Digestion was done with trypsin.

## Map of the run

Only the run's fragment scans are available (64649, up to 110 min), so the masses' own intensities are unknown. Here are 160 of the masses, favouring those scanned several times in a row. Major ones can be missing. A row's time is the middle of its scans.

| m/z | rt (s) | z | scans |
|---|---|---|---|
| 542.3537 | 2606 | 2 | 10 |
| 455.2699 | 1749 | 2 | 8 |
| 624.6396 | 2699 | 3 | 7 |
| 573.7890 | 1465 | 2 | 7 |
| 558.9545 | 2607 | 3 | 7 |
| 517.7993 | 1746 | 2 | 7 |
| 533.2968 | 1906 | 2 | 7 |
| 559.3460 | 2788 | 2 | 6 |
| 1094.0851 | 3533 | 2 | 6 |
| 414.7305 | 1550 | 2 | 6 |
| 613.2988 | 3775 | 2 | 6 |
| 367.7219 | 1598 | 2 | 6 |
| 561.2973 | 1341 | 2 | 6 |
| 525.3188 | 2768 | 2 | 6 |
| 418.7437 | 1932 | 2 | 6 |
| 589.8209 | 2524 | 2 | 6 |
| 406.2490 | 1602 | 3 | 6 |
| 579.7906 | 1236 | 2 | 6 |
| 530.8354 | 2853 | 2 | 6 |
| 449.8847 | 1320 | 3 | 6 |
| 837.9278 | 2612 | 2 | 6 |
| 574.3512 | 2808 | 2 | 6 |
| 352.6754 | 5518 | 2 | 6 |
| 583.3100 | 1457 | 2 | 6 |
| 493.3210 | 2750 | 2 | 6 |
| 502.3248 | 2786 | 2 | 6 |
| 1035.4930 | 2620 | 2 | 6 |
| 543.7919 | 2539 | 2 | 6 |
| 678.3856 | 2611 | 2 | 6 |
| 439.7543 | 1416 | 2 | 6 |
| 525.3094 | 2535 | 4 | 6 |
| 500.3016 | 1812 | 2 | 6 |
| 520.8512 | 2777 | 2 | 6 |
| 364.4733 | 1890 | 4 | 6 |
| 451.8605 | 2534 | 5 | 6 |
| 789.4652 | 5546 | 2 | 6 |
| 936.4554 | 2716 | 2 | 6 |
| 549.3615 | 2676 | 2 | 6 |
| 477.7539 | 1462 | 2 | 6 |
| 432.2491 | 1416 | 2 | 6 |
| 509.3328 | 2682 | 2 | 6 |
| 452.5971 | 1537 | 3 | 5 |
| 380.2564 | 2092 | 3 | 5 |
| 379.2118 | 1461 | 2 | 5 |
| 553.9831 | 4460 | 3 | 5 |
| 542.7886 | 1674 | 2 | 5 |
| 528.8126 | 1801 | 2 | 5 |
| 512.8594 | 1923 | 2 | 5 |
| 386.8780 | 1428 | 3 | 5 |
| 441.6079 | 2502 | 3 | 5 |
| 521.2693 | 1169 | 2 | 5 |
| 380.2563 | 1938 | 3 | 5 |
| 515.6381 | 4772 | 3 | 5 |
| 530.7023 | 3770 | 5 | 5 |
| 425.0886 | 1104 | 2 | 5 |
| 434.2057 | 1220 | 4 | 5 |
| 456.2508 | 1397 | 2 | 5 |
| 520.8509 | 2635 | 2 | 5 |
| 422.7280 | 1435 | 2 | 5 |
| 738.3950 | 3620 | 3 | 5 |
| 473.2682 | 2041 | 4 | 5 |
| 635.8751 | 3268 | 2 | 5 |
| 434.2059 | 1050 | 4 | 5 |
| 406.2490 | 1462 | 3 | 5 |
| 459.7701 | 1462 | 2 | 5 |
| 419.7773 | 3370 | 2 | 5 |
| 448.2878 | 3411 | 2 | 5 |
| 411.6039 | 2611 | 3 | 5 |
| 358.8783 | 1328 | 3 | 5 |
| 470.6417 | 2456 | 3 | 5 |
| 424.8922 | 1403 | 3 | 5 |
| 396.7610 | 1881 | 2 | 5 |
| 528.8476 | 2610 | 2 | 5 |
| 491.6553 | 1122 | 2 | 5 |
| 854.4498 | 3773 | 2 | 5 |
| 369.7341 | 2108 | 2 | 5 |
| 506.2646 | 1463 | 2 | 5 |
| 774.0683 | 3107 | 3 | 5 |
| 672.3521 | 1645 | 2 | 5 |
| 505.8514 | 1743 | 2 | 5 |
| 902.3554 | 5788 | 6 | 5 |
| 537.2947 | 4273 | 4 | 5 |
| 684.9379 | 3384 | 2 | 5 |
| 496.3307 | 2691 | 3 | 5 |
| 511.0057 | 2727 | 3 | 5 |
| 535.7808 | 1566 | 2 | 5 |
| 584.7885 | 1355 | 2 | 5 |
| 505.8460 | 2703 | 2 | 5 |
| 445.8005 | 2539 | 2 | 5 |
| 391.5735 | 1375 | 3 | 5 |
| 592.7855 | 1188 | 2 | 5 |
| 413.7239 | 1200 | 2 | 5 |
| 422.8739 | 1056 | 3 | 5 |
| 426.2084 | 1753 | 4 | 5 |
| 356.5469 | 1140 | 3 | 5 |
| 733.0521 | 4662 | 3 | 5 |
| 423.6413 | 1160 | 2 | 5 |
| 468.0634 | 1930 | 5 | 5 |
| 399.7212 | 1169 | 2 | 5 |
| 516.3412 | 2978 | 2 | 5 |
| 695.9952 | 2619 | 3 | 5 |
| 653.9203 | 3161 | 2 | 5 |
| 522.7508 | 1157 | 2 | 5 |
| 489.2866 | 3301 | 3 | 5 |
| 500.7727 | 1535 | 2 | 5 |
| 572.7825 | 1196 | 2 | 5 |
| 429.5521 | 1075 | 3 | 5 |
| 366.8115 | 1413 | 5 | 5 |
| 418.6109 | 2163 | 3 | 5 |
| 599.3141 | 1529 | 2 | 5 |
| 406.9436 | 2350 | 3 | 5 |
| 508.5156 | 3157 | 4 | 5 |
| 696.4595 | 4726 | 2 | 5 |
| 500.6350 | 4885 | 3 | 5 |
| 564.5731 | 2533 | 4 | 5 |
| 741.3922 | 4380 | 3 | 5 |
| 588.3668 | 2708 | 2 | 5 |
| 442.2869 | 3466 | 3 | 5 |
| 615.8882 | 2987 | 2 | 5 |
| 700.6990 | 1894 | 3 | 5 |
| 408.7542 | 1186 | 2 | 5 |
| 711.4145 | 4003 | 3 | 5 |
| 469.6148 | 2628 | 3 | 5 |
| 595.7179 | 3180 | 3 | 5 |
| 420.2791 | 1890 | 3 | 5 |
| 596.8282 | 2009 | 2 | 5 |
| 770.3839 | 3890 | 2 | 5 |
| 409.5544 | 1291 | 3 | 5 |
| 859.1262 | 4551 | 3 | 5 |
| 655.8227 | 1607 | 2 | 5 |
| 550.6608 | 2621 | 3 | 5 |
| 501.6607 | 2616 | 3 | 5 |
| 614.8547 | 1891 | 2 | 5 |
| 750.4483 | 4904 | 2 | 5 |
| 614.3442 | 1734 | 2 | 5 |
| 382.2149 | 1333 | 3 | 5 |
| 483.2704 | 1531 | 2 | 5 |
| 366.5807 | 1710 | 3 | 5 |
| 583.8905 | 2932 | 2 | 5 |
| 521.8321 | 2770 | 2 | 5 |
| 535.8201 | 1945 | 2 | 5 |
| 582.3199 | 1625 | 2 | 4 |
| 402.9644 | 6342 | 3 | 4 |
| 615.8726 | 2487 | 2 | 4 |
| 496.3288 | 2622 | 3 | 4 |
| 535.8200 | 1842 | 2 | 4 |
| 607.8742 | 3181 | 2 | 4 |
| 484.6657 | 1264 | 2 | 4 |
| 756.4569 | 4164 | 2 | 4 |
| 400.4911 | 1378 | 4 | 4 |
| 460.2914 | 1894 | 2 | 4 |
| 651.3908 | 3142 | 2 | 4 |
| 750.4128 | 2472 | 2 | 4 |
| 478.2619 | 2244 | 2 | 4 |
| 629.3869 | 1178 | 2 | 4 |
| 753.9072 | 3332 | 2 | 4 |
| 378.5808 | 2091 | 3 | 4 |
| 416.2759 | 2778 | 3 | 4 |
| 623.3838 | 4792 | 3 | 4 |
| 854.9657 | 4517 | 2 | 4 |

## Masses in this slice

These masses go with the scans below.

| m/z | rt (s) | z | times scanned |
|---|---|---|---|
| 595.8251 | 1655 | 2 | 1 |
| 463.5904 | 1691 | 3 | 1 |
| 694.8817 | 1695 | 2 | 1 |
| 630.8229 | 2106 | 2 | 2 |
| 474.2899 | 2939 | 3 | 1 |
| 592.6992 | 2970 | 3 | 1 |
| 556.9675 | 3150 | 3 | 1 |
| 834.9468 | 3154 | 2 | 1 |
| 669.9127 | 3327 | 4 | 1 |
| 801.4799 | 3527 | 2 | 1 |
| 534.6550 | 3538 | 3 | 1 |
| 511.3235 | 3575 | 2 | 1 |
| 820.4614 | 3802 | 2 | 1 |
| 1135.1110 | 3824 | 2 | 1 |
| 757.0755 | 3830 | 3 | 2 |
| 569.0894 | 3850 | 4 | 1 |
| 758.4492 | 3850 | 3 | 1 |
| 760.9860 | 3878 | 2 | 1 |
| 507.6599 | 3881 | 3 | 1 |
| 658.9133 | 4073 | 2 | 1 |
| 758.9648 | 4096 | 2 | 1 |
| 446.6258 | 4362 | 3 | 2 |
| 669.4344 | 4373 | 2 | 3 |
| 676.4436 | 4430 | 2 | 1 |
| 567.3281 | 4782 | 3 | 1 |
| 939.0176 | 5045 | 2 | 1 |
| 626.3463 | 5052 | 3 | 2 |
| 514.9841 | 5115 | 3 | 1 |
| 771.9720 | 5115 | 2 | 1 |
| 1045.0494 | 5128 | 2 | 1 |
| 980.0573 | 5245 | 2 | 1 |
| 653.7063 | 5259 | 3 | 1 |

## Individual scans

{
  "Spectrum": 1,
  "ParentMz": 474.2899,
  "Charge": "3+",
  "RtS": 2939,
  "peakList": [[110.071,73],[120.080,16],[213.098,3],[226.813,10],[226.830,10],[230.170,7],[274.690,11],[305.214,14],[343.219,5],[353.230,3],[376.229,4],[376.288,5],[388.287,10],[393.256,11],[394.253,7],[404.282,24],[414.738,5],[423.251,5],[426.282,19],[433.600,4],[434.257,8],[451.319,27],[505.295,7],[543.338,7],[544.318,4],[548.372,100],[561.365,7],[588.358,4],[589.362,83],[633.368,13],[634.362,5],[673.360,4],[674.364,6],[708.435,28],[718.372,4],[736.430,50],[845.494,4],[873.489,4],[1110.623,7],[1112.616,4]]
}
Proposed peptide: [TMTpro]-VANFHPK[TMTpro] [very high]
Ion assignments: 110.07 -> Imm-H; 120.08 -> Imm-F; 274.69 -> y2++; 305.21 -> intact tag; 343.22 -> y3++; 376.29 -> a1+; 404.28 -> b1+; 451.32 -> y1+; 548.37 -> y2+; 561.37 -> a3+; 589.36 -> b3+; 708.44 -> a4+; 736.43 -> b4+; 845.49 -> a5+; 873.49 -> b5+

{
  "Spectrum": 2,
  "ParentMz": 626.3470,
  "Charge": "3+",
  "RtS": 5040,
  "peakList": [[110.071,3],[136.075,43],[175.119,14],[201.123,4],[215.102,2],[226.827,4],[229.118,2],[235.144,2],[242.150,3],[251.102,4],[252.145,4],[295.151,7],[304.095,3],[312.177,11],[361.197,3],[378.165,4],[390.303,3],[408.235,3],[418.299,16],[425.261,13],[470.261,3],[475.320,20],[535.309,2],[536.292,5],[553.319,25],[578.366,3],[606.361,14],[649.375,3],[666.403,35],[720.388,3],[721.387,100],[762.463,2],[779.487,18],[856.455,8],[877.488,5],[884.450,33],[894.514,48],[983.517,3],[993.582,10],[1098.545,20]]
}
Proposed peptide: [TMTpro]-LGMDYVDILQIHR [very high]
Ion assignments: 110.07 -> Imm-H; 136.08 -> Imm-Y; 175.12 -> y1+; 201.12 -> internal DI-CO; 215.10 -> internal VD; 229.12 -> internal DI; 242.15 -> internal LQ; 295.15 -> y2-NH3+; 304.10 -> internal GMD; 312.18 -> y2+; 378.17 -> internal DYV; 390.30 -> a1+; 408.24 -> y3-NH3+; 418.30 -> b1+; 425.26 -> y3+; 470.26 -> internal DILQ; 475.32 -> b2+; 535.31 -> y4-H2O+; 536.29 -> y4-NH3+; 553.32 -> y4+; 578.37 -> a3+; 606.36 -> b3+; 649.38 -> y5-NH3+; 666.40 -> y5+; 721.39 -> b4+; 762.46 -> y6-NH3+; 779.49 -> y6+; 856.46 -> a5+; 877.49 -> y7-NH3+; 884.45 -> b5+; 894.51 -> y7+; 983.52 -> b6+; 993.58 -> y8+; 1098.55 -> b7+

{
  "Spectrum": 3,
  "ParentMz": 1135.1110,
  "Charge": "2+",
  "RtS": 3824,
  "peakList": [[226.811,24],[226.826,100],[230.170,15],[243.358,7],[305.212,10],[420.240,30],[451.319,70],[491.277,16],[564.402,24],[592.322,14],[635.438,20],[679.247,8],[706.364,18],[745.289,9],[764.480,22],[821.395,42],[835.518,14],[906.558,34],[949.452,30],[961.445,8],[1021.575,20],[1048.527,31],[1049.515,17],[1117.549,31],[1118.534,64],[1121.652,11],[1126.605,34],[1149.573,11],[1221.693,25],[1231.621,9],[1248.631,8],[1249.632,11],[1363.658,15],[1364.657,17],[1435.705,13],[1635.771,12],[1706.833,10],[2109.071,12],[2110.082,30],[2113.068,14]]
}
Proposed peptide: [TMTpro]-DATNDQVTVDAAEAIK[TMTpro] [very high]
Ion assignments: 305.21 -> intact tag; 420.24 -> b1+; 451.32 -> y1+; 491.28 -> b2+; 564.40 -> y2+; 592.32 -> b3+; 635.44 -> y3+; 706.36 -> b4+; 764.48 -> y4+; 821.40 -> b5+; 835.52 -> y5+; 906.56 -> y6+; 949.45 -> b6+; 1021.58 -> y7+; 1048.53 -> b7+; 1126.61 -> prec-NH3++; 1149.57 -> b8+; 1221.69 -> y9+; 1231.62 -> b9-NH3+; 1248.63 -> b9+; 1249.63 -> b9+ isotope; 1363.66 -> b10+; 1364.66 -> b10+ isotope

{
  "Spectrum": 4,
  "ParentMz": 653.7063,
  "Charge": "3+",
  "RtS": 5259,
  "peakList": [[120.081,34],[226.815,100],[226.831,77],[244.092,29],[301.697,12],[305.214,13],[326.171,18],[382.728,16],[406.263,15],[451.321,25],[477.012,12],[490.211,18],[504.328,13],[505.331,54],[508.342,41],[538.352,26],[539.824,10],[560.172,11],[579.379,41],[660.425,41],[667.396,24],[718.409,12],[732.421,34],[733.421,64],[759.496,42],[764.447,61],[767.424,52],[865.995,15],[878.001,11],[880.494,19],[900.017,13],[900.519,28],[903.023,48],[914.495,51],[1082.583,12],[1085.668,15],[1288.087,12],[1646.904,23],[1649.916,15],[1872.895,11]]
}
Proposed peptide: [TMTpro]-SFDLFPALPESK[TMTpro] [very high]
Ion assignments: 120.08 -> Imm-F; 305.21 -> intact tag; 382.73 -> y4++; 451.32 -> y1+; 538.35 -> y2+; 667.40 -> y3+; 764.45 -> y4+; 767.42 -> b4+; 914.50 -> b5+; 1082.58 -> b7+

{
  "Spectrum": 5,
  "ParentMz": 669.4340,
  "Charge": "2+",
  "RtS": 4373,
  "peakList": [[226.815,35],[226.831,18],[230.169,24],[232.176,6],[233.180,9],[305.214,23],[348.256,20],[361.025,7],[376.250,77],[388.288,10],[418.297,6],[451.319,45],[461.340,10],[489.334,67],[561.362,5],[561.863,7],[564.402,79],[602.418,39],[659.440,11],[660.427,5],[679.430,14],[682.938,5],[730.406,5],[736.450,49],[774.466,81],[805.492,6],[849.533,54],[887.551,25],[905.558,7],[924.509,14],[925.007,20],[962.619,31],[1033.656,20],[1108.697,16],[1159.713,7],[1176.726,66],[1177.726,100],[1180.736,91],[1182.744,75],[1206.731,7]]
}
Proposed peptide: [TMTpro]-AILGDLK[TMTpro] [low] / [TMTpro]-AIIGDIK[TMTpro] [low]
The I/L forms fit the peaks equally well.
Ion assignments under the best match: 305.21 -> intact tag; 348.26 -> a1+; 376.25 -> b1+; 451.32 -> y1+; 461.34 -> a2+; 489.33 -> b2+; 564.40 -> y2+; 602.42 -> b3+; 659.44 -> b4+; 660.43 -> prec-H2O++; 679.43 -> y3+; 736.45 -> y4+; 774.47 -> b5+; 849.53 -> y5+; 887.55 -> b6+; 962.62 -> y6+

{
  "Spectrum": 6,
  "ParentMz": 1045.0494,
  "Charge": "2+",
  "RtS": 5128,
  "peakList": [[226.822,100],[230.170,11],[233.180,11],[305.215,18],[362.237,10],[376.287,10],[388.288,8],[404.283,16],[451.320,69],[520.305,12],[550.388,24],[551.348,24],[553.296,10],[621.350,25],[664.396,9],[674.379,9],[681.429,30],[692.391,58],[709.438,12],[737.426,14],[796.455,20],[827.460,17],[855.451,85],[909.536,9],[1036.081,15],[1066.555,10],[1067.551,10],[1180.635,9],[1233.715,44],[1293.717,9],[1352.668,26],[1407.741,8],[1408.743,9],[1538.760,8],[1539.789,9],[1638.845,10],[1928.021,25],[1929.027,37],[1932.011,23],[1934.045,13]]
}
Proposed peptide: [TMTpro]-VFWPMSEDINDK[TMTpro] [high]
Ion assignments: 305.22 -> intact tag; 376.29 -> a1+; 404.28 -> b1+; 451.32 -> y1+; 551.35 -> b2+; 709.44 -> a3+; 737.43 -> b3+; 1352.67 -> y9+; 1538.76 -> y10+
Another precursor seems to contribute: [TMTpro]-GGTTAYPNLLDMVK[TMTpro] [z=2] - 520.31 -> b3+; 550.39 -> y2+; 621.35 -> b4+; 681.43 -> y3+; 692.39 -> b5+; 796.46 -> y4+; 855.45 -> b6+; 909.54 -> y5+; 1066.56 -> b8+; 1233.72 -> y8+; 1407.74 -> b11+

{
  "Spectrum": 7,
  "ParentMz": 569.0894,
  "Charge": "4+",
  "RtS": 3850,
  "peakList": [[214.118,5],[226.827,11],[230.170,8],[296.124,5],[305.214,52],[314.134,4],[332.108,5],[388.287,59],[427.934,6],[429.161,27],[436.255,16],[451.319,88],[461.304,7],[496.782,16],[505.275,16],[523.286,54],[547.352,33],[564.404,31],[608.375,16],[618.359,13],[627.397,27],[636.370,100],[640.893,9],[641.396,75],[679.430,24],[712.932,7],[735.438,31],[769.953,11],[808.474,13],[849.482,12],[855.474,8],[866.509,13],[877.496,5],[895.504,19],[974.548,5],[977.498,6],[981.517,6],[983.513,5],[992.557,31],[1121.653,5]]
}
Proposed peptide: [TMTpro]-MSLVNK[TMTpro]PSEDIK[TMTpro] [very high]
Ion assignments: 214.12 -> internal VN; 296.12 -> internal PSE-H2O; 305.21 -> intact tag; 314.13 -> internal PSE; 332.11 -> internal SED; 429.16 -> internal PSED; 436.26 -> b1+; 451.32 -> y1+; 496.78 -> y6++; 505.28 -> b2-H2O+; 523.29 -> b2+; 547.35 -> internal NK[TMTpro]; 564.40 -> y2+; 608.38 -> a3+; 618.36 -> b3-H2O+; 636.37 -> b3+; 641.40 -> b6++; 679.43 -> y3+; 712.93 -> y7++; 735.44 -> b4+; 769.95 -> y8++; 808.47 -> y4+; 849.48 -> b5+; 855.47 -> b10++; 877.50 -> y5-H2O+; 895.50 -> y5+; 974.55 -> y6-H2O+; 992.56 -> y6+

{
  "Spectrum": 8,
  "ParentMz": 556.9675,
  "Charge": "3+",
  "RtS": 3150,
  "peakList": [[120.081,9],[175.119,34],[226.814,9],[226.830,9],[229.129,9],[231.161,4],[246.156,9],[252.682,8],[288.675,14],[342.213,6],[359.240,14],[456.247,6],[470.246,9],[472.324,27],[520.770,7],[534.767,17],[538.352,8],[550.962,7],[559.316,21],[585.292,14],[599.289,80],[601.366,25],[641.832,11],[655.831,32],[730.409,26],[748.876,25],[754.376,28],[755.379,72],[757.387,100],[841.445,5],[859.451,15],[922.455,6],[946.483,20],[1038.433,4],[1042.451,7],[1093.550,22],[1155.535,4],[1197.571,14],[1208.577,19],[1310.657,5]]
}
Proposed peptide: [TMTpro]-RDFSEEEIIAR [very high]
Ion assignments: 120.08 -> Imm-F; 175.12 -> y1+; 229.13 -> y2-NH3+; 231.16 -> b1++; 246.16 -> y2+; 288.68 -> b2++; 342.21 -> y3-NH3+; 359.24 -> y3+; 470.25 -> b5++; 472.32 -> y4+; 534.77 -> b6++; 550.96 -> prec-H2O+++; 559.32 -> b2-NH3+; 599.29 -> b7++; 601.37 -> y5+; 655.83 -> b8++; 730.41 -> y6+; 841.45 -> y7-H2O+; 859.45 -> y7+; 922.46 -> b5-NH3+; 946.48 -> y8+; 1093.55 -> y9+; 1197.57 -> b7+; 1208.58 -> y10+; 1310.66 -> b8+

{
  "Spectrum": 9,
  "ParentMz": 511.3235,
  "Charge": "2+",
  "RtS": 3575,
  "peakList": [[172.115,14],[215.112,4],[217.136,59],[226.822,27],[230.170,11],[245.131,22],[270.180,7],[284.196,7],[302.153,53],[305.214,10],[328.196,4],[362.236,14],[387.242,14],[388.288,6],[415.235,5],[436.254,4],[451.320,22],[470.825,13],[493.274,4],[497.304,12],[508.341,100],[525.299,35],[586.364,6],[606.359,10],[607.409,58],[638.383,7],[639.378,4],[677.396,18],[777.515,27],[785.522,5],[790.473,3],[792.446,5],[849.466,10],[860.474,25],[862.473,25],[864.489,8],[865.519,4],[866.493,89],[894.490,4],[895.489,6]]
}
Proposed peptide: MIGLVGK[TMTpro] [high]
Ion assignments: 217.14 -> a2+; 245.13 -> b2+; 270.18 -> internal GLV; 284.20 -> internal IGL; 302.15 -> b3+; 305.21 -> intact tag; 387.24 -> a4+; 415.24 -> b4+; 451.32 -> y1+; 508.34 -> y2+; 607.41 -> y3+; 777.52 -> y5+

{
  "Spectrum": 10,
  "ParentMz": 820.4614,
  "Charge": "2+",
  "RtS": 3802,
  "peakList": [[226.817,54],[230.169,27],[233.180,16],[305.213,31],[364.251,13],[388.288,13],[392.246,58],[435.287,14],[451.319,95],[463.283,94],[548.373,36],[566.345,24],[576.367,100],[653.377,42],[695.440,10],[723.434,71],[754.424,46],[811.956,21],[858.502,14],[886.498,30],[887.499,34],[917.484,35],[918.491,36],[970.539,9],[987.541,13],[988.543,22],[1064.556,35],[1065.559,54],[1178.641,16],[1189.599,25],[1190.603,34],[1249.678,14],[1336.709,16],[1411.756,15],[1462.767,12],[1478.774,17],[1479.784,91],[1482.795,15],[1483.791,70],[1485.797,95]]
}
Proposed peptide: [TMTpro]-SAIFYTSDK[TMTpro] [very high]
Ion assignments: 305.21 -> intact tag; 364.25 -> a1+; 392.25 -> b1+; 435.29 -> a2+; 451.32 -> y1+; 463.28 -> b2+; 548.37 -> a3+; 566.35 -> y2+; 576.37 -> b3+; 653.38 -> y3+; 695.44 -> a4+; 723.43 -> b4+; 754.42 -> y4+; 858.50 -> a5+; 886.50 -> b5+; 887.50 -> b5+ isotope; 917.48 -> y5+; 918.49 -> y5+ isotope; 987.54 -> b6+; 1064.56 -> y6+; 1189.60 -> b8+; 1190.60 -> b8+ isotope

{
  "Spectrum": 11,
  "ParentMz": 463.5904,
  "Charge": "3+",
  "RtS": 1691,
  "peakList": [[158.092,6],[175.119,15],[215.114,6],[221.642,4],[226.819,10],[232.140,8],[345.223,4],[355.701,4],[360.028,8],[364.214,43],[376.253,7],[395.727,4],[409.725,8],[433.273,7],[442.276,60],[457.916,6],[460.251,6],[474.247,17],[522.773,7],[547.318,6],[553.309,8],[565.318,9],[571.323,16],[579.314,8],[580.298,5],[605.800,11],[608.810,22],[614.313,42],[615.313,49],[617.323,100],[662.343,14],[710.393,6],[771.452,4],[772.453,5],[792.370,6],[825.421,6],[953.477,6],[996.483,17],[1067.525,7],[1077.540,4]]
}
Proposed peptide: [TMTpro]-AGNDREPIGR [very high]
Ion assignments: 158.09 -> y1-NH3+; 175.12 -> y1+; 215.11 -> y2-NH3+; 221.64 -> y4++; 232.14 -> y2+; 345.22 -> y3+; 355.70 -> y6-NH3++; 364.21 -> y6++; 376.25 -> b1+; 409.73 -> b5++; 433.27 -> b2+; 442.28 -> y4+; 457.92 -> prec-NH3+++; 474.25 -> b6++; 522.77 -> b7++; 547.32 -> b3+; 553.31 -> y5-H2O+; 571.32 -> y5+; 579.31 -> b8++; 662.34 -> b4+; 710.39 -> y6-NH3+; 825.42 -> y7-NH3+; 996.48 -> y9-NH3+

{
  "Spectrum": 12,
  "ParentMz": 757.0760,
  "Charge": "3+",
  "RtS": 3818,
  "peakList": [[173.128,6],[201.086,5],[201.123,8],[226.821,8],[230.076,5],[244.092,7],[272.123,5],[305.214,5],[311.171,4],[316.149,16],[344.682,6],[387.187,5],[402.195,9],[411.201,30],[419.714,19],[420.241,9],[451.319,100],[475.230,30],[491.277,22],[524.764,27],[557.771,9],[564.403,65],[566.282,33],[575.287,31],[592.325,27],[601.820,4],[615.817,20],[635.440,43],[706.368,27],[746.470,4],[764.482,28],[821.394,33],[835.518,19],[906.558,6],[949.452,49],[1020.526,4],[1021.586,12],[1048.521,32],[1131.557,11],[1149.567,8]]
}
Same neutral mass as scan 3, at another charge and at about the same time. Shared peaks include that scan's b8+, y1+, y2+, y3+, y4+, y5+, y6+ and y7+.
Proposed peptide: [TMTpro]-DATNDQVTVDAAEAIK[TMTpro] [very high]
Ion assignments: 173.13 -> internal VT-CO; 201.09 -> internal AE; 201.12 -> internal VT; 230.08 -> internal ND; 244.09 -> internal DQ; 272.12 -> internal AAE; 305.21 -> intact tag; 316.15 -> internal TVD; 387.19 -> internal TVDA; 420.24 -> b1+; 451.32 -> y1+; 491.28 -> b2+; 564.40 -> y2+; 592.33 -> b3+; 635.44 -> y3+; 706.37 -> b4+; 746.47 -> y4-H2O+; 764.48 -> y4+; 821.39 -> b5+; 835.52 -> y5+; 906.56 -> y6+; 949.45 -> b6+; 1020.53 -> a7+; 1021.59 -> y7+; 1048.52 -> b7+; 1131.56 -> b8-H2O+; 1149.57 -> b8+

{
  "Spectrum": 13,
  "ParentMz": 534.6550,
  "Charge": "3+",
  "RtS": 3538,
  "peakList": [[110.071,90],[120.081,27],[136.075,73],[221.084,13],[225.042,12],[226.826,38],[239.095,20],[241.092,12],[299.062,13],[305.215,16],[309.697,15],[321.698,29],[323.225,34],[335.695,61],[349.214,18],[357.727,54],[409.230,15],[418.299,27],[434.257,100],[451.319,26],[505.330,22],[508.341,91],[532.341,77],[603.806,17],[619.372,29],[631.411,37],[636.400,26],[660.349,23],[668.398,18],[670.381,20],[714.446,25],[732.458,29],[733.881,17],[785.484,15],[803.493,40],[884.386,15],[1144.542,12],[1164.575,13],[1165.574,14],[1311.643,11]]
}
Proposed peptide: [TMTpro]-INVTAYQGK[TMTpro] [very high]
Ion assignments: 136.08 -> Imm-Y; 305.22 -> intact tag; 418.30 -> b1+; 451.32 -> y1+; 508.34 -> y2+; 532.34 -> b2+; 619.37 -> y3-NH3+; 631.41 -> b3+; 636.40 -> y3+; 714.45 -> b4-H2O+; 732.46 -> b4+; 785.48 -> b5-H2O+; 803.49 -> b5+

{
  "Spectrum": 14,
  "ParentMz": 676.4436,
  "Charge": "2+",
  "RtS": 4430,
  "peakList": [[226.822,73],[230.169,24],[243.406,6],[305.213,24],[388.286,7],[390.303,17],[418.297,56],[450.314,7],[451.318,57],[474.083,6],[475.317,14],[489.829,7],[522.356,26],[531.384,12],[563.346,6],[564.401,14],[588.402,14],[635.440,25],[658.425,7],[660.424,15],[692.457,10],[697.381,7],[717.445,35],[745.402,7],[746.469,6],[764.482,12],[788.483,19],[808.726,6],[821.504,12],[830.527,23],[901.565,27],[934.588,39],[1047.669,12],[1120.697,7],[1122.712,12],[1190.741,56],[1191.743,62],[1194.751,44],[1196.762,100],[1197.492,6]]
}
Proposed peptide: [TMTpro]-LGLELAK[TMTpro] [high]
Ion assignments: 305.21 -> intact tag; 390.30 -> a1+; 418.30 -> b1+; 451.32 -> y1+; 475.32 -> b2+; 522.36 -> y2+; 588.40 -> b3+; 635.44 -> y3+; 717.45 -> b4+; 746.47 -> y4-H2O+; 764.48 -> y4+; 830.53 -> b5+; 901.57 -> b6+; 934.59 -> y6+

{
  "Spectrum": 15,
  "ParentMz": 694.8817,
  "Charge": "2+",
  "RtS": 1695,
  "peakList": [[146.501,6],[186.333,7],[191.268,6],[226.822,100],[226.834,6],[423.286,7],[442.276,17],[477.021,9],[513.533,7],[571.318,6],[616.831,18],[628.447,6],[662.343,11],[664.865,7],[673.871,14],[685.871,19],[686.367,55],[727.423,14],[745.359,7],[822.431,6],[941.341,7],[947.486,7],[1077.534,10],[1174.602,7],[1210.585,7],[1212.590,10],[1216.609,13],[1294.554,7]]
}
Same neutral mass as scan 11, at another charge and at about the same time. The peaks in common include scan 11's b4+, y4+ and y5+.
Proposed peptide: [TMTpro]-AGNDREPIGR [high]
Ion assignments: 442.28 -> y4+; 571.32 -> y5+; 662.34 -> b4+; 685.87 -> prec-H2O++; 686.37 -> prec-NH3++; 727.42 -> y6+; 947.49 -> b6+

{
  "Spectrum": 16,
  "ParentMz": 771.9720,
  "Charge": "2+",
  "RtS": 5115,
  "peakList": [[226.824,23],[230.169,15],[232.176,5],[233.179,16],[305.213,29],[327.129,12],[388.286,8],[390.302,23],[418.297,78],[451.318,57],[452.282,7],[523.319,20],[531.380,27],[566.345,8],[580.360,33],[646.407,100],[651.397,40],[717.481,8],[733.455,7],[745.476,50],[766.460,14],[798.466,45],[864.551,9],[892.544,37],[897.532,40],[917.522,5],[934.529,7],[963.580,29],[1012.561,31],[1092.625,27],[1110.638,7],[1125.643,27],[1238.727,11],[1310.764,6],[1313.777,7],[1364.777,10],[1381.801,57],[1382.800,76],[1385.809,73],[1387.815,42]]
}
Proposed peptide: [TMTpro]-LIDVFAEK[TMTpro] [very high]
Ion assignments: 305.21 -> intact tag; 390.30 -> a1+; 418.30 -> b1+; 451.32 -> y1+; 531.38 -> b2+; 580.36 -> y2+; 646.41 -> b3+; 651.40 -> y3+; 717.48 -> a4+; 745.48 -> b4+; 798.47 -> y4+; 864.55 -> a5+; 892.54 -> b5+; 897.53 -> y5+; 963.58 -> b6+; 1012.56 -> y6+; 1092.63 -> b7+; 1125.64 -> y7+

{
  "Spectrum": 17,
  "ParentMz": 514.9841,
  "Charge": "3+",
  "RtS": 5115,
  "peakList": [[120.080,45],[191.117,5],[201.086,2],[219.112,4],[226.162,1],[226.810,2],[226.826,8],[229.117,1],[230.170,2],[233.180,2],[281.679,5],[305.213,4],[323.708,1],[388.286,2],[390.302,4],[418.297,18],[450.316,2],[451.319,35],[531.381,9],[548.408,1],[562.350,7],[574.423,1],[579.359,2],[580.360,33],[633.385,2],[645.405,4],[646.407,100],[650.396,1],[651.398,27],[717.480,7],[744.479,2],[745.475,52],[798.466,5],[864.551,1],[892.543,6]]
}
The same neutral mass as scan 16, at another charge and at about the same time. Shared peaks include that scan's b2+, b3+, b4+, b5+, y1+, y2+, y3+ and y4+.
Proposed peptide: [TMTpro]-LIDVFAEK[TMTpro] [very high]
Ion assignments: 120.08 -> Imm-F; 191.12 -> internal FA-CO; 201.09 -> internal AE; 219.11 -> internal FA; 226.16 -> y1++; 229.12 -> internal ID; 281.68 -> y2-H2O++; 305.21 -> intact tag; 390.30 -> a1+; 418.30 -> b1+; 451.32 -> y1+; 531.38 -> b2+; 562.35 -> y2-H2O+; 580.36 -> y2+; 633.39 -> y3-H2O+; 646.41 -> b3+; 651.40 -> y3+; 717.48 -> a4+; 745.48 -> b4+; 798.47 -> y4+; 864.55 -> a5+; 892.54 -> b5+

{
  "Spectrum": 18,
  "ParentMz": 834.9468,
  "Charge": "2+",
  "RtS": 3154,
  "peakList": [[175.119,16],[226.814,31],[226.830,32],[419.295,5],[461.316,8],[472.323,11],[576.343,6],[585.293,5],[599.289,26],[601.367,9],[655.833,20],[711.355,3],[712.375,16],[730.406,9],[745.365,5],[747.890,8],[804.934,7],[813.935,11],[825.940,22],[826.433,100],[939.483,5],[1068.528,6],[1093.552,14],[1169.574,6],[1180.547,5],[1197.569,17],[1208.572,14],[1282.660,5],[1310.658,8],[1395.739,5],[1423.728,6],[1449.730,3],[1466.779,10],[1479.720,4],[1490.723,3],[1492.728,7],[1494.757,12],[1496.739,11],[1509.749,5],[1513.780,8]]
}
Same neutral mass as scan 8, at another charge and at about the same time. Shared peaks include that scan's b8+, b8++, y1+, y4+, y5+, y6+, y9+ and y10+.
Proposed peptide: [TMTpro]-RDFSEEEIIAR [very high]
Ion assignments: 175.12 -> y1+; 461.32 -> b1+; 472.32 -> y4+; 576.34 -> b2+; 599.29 -> b7++; 601.37 -> y5+; 655.83 -> b8++; 712.38 -> b9++; 730.41 -> y6+; 747.89 -> b10++; 825.94 -> prec-H2O++; 826.43 -> prec-NH3++; 939.48 -> b5+; 1068.53 -> b6+; 1093.55 -> y9+; 1169.57 -> a7+; 1180.55 -> b7-NH3+; 1197.57 -> b7+; 1208.57 -> y10+; 1282.66 -> a8+; 1310.66 -> b8+; 1395.74 -> a9+; 1423.73 -> b9+; 1466.78 -> a10+; 1494.76 -> b10+

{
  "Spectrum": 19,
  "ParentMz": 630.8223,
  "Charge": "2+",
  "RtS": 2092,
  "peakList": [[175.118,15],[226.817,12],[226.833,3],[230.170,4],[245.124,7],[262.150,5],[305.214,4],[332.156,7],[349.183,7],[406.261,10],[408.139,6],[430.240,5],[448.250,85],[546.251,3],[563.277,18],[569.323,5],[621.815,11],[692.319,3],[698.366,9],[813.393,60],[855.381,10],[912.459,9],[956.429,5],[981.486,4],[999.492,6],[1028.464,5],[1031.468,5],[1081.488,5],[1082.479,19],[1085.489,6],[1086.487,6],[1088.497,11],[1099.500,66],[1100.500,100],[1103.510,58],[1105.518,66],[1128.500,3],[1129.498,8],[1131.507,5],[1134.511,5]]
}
Proposed peptide: [TMTpro]-TYEDVSSR [very high]
Ion assignments: 175.12 -> y1+; 245.12 -> y2-NH3+; 262.15 -> y2+; 305.21 -> intact tag; 332.16 -> y3-NH3+; 349.18 -> y3+; 406.26 -> b1+; 408.14 -> internal YED; 430.24 -> y4-H2O+; 448.25 -> y4+; 546.25 -> y5-NH3+; 563.28 -> y5+; 569.32 -> b2+; 621.82 -> prec-H2O++; 692.32 -> y6+; 698.37 -> b3+; 813.39 -> b4+; 855.38 -> y7+; 912.46 -> b5+; 981.49 -> b6-H2O+; 999.49 -> b6+

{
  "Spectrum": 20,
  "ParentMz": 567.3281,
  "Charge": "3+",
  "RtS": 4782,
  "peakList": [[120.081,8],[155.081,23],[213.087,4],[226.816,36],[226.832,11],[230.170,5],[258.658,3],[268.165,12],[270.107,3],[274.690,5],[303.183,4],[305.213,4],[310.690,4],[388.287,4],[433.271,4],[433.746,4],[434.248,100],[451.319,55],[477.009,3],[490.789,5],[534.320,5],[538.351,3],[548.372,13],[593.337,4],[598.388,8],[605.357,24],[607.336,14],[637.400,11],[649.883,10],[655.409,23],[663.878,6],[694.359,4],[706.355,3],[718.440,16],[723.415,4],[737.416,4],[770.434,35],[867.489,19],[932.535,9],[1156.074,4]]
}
Proposed peptide: [TMTpro]-QTALVDMWK[TMTpro] [very high]
Ion assignments: 305.21 -> intact tag; 310.69 -> y2-NH3++; 433.27 -> b1+; 451.32 -> y1+; 534.32 -> b2+; 605.36 -> b3+; 637.40 -> y2+; 718.44 -> b4+; 932.54 -> b6+

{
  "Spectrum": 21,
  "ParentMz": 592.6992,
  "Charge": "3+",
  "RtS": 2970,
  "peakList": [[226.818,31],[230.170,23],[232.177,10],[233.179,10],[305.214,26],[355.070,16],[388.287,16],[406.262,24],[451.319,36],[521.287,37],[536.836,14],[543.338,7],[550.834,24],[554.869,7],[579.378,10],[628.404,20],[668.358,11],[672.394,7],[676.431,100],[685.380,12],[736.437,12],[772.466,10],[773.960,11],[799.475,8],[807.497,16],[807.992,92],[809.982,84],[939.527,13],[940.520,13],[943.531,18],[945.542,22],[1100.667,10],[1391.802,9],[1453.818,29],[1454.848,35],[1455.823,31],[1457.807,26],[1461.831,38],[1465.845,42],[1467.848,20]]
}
Proposed peptide: [TMTpro]-TDFK[TMTpro]PQK[TMTpro] [very high]
Ion assignments: 305.21 -> intact tag; 406.26 -> b1+; 451.32 -> y1+; 521.29 -> b2+; 550.83 -> b4++; 554.87 -> y4++; 579.38 -> y2+; 628.40 -> y5++; 668.36 -> b3+; 676.43 -> y3+; 1100.67 -> b4+

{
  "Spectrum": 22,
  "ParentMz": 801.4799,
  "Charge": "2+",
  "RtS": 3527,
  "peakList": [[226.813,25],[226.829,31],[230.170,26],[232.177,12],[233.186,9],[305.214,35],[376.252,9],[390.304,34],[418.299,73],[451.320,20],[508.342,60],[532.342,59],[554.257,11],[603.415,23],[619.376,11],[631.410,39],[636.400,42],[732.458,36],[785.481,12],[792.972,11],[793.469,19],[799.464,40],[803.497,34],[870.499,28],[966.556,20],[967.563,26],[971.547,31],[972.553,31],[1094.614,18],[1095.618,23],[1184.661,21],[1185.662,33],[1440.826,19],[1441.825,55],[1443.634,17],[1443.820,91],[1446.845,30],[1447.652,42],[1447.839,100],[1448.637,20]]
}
Same neutral mass as scan 13, at another charge and at about the same time. Recurring here: scan 13's b1+, b2+, b3+, b4+, b5+, y1+, y2+ and y3+.
Proposed peptide: [TMTpro]-INVTAYQGK[TMTpro] [very high]
Ion assignments: 305.21 -> intact tag; 390.30 -> a1+; 418.30 -> b1+; 451.32 -> y1+; 508.34 -> y2+; 532.34 -> b2+; 603.42 -> a3+; 619.38 -> y3-NH3+; 631.41 -> b3+; 636.40 -> y3+; 732.46 -> b4+; 785.48 -> b5-H2O+; 792.97 -> prec-NH3++; 793.47 -> prec-NH3++ isotope; 799.46 -> y4+; 803.50 -> b5+; 870.50 -> y5+; 966.56 -> b6+; 971.55 -> y6+; 972.55 -> y6+ isotope; 1094.61 -> b7+; 1095.62 -> b7+ isotope; 1184.66 -> y8+

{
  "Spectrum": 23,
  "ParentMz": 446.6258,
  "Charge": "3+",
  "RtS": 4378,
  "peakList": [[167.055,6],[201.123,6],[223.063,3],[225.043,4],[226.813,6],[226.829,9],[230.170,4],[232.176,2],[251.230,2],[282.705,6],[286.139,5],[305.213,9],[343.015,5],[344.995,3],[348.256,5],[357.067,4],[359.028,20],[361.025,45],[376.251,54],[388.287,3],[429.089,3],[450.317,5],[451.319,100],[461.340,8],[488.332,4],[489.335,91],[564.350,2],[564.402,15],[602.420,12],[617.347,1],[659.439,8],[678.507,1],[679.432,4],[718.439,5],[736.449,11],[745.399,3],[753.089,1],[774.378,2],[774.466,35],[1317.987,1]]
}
Proposed peptide: [TMTpro]-AILGDLK[TMTpro] [low] / [TMTpro]-AIIGDIK[TMTpro] [low]
The I/L forms fit the peaks equally well.
Ion assignments under the best match: 282.71 -> y2++; 286.14 -> internal LGD; 305.21 -> intact tag; 348.26 -> a1+; 376.25 -> b1+; 451.32 -> y1+; 461.34 -> a2+; 489.34 -> b2+; 564.40 -> y2+; 602.42 -> b3+; 659.44 -> b4+; 679.43 -> y3+; 718.44 -> y4-H2O+; 736.45 -> y4+; 774.47 -> b5+

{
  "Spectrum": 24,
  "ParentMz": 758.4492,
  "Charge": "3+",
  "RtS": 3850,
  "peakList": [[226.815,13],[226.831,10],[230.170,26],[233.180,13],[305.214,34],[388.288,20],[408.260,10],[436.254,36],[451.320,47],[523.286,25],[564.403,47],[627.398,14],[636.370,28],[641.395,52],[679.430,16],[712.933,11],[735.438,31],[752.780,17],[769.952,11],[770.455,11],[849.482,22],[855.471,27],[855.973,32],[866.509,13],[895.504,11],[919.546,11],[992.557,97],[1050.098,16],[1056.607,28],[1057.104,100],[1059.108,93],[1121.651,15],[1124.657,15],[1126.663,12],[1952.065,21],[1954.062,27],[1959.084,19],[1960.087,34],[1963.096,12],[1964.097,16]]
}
The same neutral mass as scan 7, in a different charge state and at about the same time. The peaks in common include that scan's b10++, y1+, y2+, y3+, y5+, y6+, y7++ and y8++.
Proposed peptide: [TMTpro]-MSLVNK[TMTpro]PSEDIK[TMTpro] [very high]
Ion assignments: 305.21 -> intact tag; 408.26 -> a1+; 436.25 -> b1+; 451.32 -> y1+; 523.29 -> b2+; 564.40 -> y2+; 636.37 -> b3+; 641.40 -> b6++; 679.43 -> y3+; 712.93 -> y7++; 735.44 -> b4+; 752.78 -> prec-NH3+++; 769.95 -> y8++; 770.46 -> y8++ isotope; 849.48 -> b5+; 855.47 -> b10++; 855.97 -> b10++ isotope; 895.50 -> y5+; 919.55 -> y11++; 992.56 -> y6+

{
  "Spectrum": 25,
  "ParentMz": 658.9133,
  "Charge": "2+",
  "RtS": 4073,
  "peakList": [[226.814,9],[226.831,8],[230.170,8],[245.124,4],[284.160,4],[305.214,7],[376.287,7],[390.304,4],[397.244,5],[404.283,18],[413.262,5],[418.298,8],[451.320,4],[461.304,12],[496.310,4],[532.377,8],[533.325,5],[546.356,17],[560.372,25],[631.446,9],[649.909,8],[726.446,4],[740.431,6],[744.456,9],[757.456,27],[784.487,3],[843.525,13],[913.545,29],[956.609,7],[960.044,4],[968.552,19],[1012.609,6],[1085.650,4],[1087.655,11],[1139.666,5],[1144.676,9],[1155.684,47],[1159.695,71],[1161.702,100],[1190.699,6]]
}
Proposed peptide: [TMTpro]-VGVPSVLVSR [very high]
Ion assignments: 245.12 -> y2-NH3+; 284.16 -> internal VPS; 305.21 -> intact tag; 376.29 -> a1+; 397.24 -> internal PSVL; 404.28 -> b1+; 461.30 -> b2+; 496.31 -> internal PSVLV; 532.38 -> a3+; 560.37 -> b3+; 649.91 -> prec-H2O++; 726.45 -> b5-H2O+; 740.43 -> y7-NH3+; 744.46 -> b5+; 757.46 -> y7+; 843.53 -> b6+; 913.55 -> y9+; 956.61 -> b7+

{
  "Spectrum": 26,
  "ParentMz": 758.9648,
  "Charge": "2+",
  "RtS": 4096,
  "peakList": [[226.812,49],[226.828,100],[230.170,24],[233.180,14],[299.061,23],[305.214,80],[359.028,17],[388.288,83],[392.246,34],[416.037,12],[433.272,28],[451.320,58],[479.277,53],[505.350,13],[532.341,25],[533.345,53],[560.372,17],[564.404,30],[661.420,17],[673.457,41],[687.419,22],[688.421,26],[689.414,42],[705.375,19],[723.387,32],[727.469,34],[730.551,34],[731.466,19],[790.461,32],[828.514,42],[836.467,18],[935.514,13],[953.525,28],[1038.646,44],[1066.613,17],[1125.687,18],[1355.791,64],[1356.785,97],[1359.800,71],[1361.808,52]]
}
Proposed peptide: [TMTpro]-SSPITYLK[TMTpro] [very high]
Ion assignments: 305.21 -> intact tag; 392.25 -> b1+; 451.32 -> y1+; 479.28 -> b2+; 564.40 -> y2+; 661.42 -> a4+; 689.41 -> b4+; 727.47 -> y3+; 790.46 -> b5+; 828.51 -> y4+; 935.51 -> b6-H2O+; 953.53 -> b6+; 1038.65 -> y6+; 1066.61 -> b7+; 1125.69 -> y7+

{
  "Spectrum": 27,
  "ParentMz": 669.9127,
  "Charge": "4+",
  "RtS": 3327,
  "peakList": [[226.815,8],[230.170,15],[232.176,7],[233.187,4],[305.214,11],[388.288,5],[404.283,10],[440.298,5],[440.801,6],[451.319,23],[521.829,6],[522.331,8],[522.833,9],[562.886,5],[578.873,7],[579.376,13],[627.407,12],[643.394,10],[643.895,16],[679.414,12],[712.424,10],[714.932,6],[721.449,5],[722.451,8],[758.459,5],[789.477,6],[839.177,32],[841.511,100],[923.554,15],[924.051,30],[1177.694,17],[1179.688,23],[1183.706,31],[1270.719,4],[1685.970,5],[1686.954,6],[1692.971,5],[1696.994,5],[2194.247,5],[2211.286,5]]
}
Proposed peptide: [TMTpro]-VNSALSK[TMTpro]DEQIK[TMTpro]K[TMTpro] [high]
Ion assignments: 305.21 -> intact tag; 404.28 -> b1+; 451.32 -> y1+; 562.89 -> y4++; 627.41 -> y5++; 712.42 -> b8++; 758.46 -> y12+++; 789.48 -> b5+

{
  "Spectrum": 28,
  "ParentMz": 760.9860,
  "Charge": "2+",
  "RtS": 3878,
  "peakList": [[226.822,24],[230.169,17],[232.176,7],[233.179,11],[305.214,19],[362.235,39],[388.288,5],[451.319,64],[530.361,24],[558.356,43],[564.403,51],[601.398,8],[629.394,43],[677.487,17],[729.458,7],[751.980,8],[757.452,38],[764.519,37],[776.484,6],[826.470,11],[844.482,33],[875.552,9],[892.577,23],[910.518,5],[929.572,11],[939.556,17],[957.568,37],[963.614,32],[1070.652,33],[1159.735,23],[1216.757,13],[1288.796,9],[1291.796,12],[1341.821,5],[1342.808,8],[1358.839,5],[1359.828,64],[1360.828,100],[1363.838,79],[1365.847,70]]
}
Proposed peptide: [TMTpro]-GPVAQSILK[TMTpro] [high]
Ion assignments: 305.21 -> intact tag; 362.24 -> b1+; 451.32 -> y1+; 530.36 -> a3+; 558.36 -> b3+; 564.40 -> y2+; 601.40 -> a4+; 629.39 -> b4+; 677.49 -> y3+; 729.46 -> a5+; 751.98 -> prec-H2O++; 757.45 -> b5+; 764.52 -> y4+; 826.47 -> b6-H2O+; 844.48 -> b6+; 875.55 -> y5-NH3+; 892.58 -> y5+; 929.57 -> a7+; 939.56 -> b7-H2O+; 957.57 -> b7+; 963.61 -> y6+; 1070.65 -> b8+; 1159.74 -> y8+

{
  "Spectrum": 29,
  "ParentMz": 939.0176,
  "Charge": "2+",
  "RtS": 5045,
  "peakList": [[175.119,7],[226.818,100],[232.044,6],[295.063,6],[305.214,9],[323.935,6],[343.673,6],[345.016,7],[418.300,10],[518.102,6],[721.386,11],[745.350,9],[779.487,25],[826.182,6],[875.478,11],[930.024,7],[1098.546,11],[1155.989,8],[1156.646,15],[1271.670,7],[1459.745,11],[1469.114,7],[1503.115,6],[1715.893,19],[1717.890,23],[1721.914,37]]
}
Same neutral mass as scan 2, at another charge and at about the same time. Recurring here: that scan's b1+, b4+, b7+, y1+ and y6+.
Proposed peptide: [TMTpro]-LGMDYVDILQIHR [high]
Ion assignments: 175.12 -> y1+; 305.21 -> intact tag; 418.30 -> b1+; 721.39 -> b4+; 779.49 -> y6+; 930.02 -> prec-H2O++; 1098.55 -> b7+; 1156.65 -> y9+; 1271.67 -> y10+; 1459.75 -> y12+

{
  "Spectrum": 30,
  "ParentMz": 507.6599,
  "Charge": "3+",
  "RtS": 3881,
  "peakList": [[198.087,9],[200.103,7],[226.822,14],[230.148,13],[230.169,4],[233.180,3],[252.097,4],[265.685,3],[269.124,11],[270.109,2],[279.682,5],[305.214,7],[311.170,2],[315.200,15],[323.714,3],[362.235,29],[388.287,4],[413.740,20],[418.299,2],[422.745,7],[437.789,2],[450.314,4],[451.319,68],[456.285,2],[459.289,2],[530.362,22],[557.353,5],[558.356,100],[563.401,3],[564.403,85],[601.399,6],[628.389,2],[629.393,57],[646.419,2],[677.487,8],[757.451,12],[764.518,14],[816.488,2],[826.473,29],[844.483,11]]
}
The same neutral mass as scan 28, in a different charge state and at about the same time. Recurring here: scan 28's b3+, b4+, b5+, b6+, y1+, y2+, y3+ and y4+.
Proposed peptide: [TMTpro]-GPVAQSILK[TMTpro] [high]
Ion assignments: 200.10 -> internal AQ; 305.21 -> intact tag; 362.24 -> b1+; 437.79 -> y5-H2O++; 451.32 -> y1+; 459.29 -> b2+; 530.36 -> a3+; 558.36 -> b3+; 564.40 -> y2+; 601.40 -> a4+; 629.39 -> b4+; 677.49 -> y3+; 757.45 -> b5+; 764.52 -> y4+; 816.49 -> a6+; 826.47 -> b6-H2O+; 844.48 -> b6+

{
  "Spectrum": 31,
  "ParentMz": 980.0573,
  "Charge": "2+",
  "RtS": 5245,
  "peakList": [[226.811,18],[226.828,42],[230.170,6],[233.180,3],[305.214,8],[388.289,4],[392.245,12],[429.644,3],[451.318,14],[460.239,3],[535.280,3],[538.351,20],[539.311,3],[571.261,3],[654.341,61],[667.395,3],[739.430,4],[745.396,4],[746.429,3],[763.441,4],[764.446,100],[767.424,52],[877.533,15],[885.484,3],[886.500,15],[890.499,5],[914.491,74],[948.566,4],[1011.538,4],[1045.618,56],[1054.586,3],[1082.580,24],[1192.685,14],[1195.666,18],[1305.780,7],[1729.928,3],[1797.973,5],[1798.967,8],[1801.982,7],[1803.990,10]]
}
Same neutral mass as scan 4, in a different charge state and at about the same time. Shared peaks include that scan's b4+, b5+, b7+, y1+, y2+, y3+ and y4+.
Proposed peptide: [TMTpro]-SFDLFPALPESK[TMTpro] [very high]
Ion assignments: 305.21 -> intact tag; 392.25 -> b1+; 451.32 -> y1+; 538.35 -> y2+; 539.31 -> b2+; 654.34 -> b3+; 667.40 -> y3+; 739.43 -> a4+; 746.43 -> y4-H2O+; 764.45 -> y4+; 767.42 -> b4+; 877.53 -> y5+; 886.50 -> a5+; 914.49 -> b5+; 948.57 -> y6+; 1011.54 -> b6+; 1045.62 -> y7+; 1054.59 -> a7+; 1082.58 -> b7+; 1192.69 -> y8+; 1195.67 -> b8+; 1305.78 -> y9+

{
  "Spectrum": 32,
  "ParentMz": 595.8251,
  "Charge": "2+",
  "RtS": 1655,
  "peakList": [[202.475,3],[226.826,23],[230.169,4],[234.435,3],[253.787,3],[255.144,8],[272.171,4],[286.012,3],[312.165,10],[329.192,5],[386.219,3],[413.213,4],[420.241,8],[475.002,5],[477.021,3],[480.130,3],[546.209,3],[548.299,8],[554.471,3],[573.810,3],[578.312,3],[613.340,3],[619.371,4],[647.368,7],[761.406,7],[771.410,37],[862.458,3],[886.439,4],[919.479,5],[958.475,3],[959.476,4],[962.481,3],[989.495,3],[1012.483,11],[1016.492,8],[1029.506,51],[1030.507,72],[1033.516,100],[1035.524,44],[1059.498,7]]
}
Proposed peptide: [TMTpro]-DQVNTGPR [high]
Ion assignments: 255.14 -> y2-NH3+; 272.17 -> y2+; 312.17 -> y3-NH3+; 329.19 -> y3+; 413.21 -> y4-NH3+; 420.24 -> b1+; 548.30 -> b2+; 619.37 -> a3+; 647.37 -> b3+; 761.41 -> b4+; 771.41 -> y7+; 862.46 -> b5+; 919.48 -> b6+

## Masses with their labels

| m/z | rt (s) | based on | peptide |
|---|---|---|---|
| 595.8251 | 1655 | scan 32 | [TMTpro]-DQVNTGPR |
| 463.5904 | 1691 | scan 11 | [TMTpro]-AGNDREPIGR |
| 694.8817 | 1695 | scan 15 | [TMTpro]-AGNDREPIGR |
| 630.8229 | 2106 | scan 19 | [TMTpro]-TYEDVSSR |
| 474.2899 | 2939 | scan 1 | [TMTpro]-VANFHPK[TMTpro] |
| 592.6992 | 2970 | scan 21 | [TMTpro]-TDFK[TMTpro]PQK[TMTpro] |
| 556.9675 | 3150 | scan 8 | [TMTpro]-RDFSEEEIIAR |
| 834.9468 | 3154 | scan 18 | [TMTpro]-RDFSEEEIIAR |
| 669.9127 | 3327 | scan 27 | [TMTpro]-VNSALSK[TMTpro]DEQIK[TMTpro]K[TMTpro] |
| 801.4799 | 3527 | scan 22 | [TMTpro]-INVTAYQGK[TMTpro] |
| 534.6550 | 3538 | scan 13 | [TMTpro]-INVTAYQGK[TMTpro] |
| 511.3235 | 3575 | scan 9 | MIGLVGK[TMTpro] |
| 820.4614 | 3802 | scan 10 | [TMTpro]-SAIFYTSDK[TMTpro] |
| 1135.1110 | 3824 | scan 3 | [TMTpro]-DATNDQVTVDAAEAIK[TMTpro] |
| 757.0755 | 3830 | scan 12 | [TMTpro]-DATNDQVTVDAAEAIK[TMTpro] |
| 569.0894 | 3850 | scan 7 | [TMTpro]-MSLVNK[TMTpro]PSEDIK[TMTpro] |
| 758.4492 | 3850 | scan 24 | [TMTpro]-MSLVNK[TMTpro]PSEDIK[TMTpro] |
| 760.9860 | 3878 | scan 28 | [TMTpro]-GPVAQSILK[TMTpro] |
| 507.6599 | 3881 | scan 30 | [TMTpro]-GPVAQSILK[TMTpro] |
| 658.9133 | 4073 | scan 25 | [TMTpro]-VGVPSVLVSR |
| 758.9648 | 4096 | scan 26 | [TMTpro]-SSPITYLK[TMTpro] |
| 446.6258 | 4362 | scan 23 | [TMTpro]-AILGDLK[TMTpro] (I or L uncertain) |
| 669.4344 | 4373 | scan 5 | [TMTpro]-AILGDLK[TMTpro] (I or L uncertain) |
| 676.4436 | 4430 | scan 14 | [TMTpro]-LGLELAK[TMTpro] |
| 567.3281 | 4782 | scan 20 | [TMTpro]-QTALVDMWK[TMTpro] |
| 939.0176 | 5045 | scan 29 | [TMTpro]-LGMDYVDILQIHR |
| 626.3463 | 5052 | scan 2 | [TMTpro]-LGMDYVDILQIHR |
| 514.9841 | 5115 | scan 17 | [TMTpro]-LIDVFAEK[TMTpro] |
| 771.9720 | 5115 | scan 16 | [TMTpro]-LIDVFAEK[TMTpro] |
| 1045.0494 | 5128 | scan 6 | [TMTpro]-VFWPMSEDINDK[TMTpro] |
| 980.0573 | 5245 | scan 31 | [TMTpro]-SFDLFPALPESK[TMTpro] |
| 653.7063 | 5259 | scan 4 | [TMTpro]-SFDLFPALPESK[TMTpro] |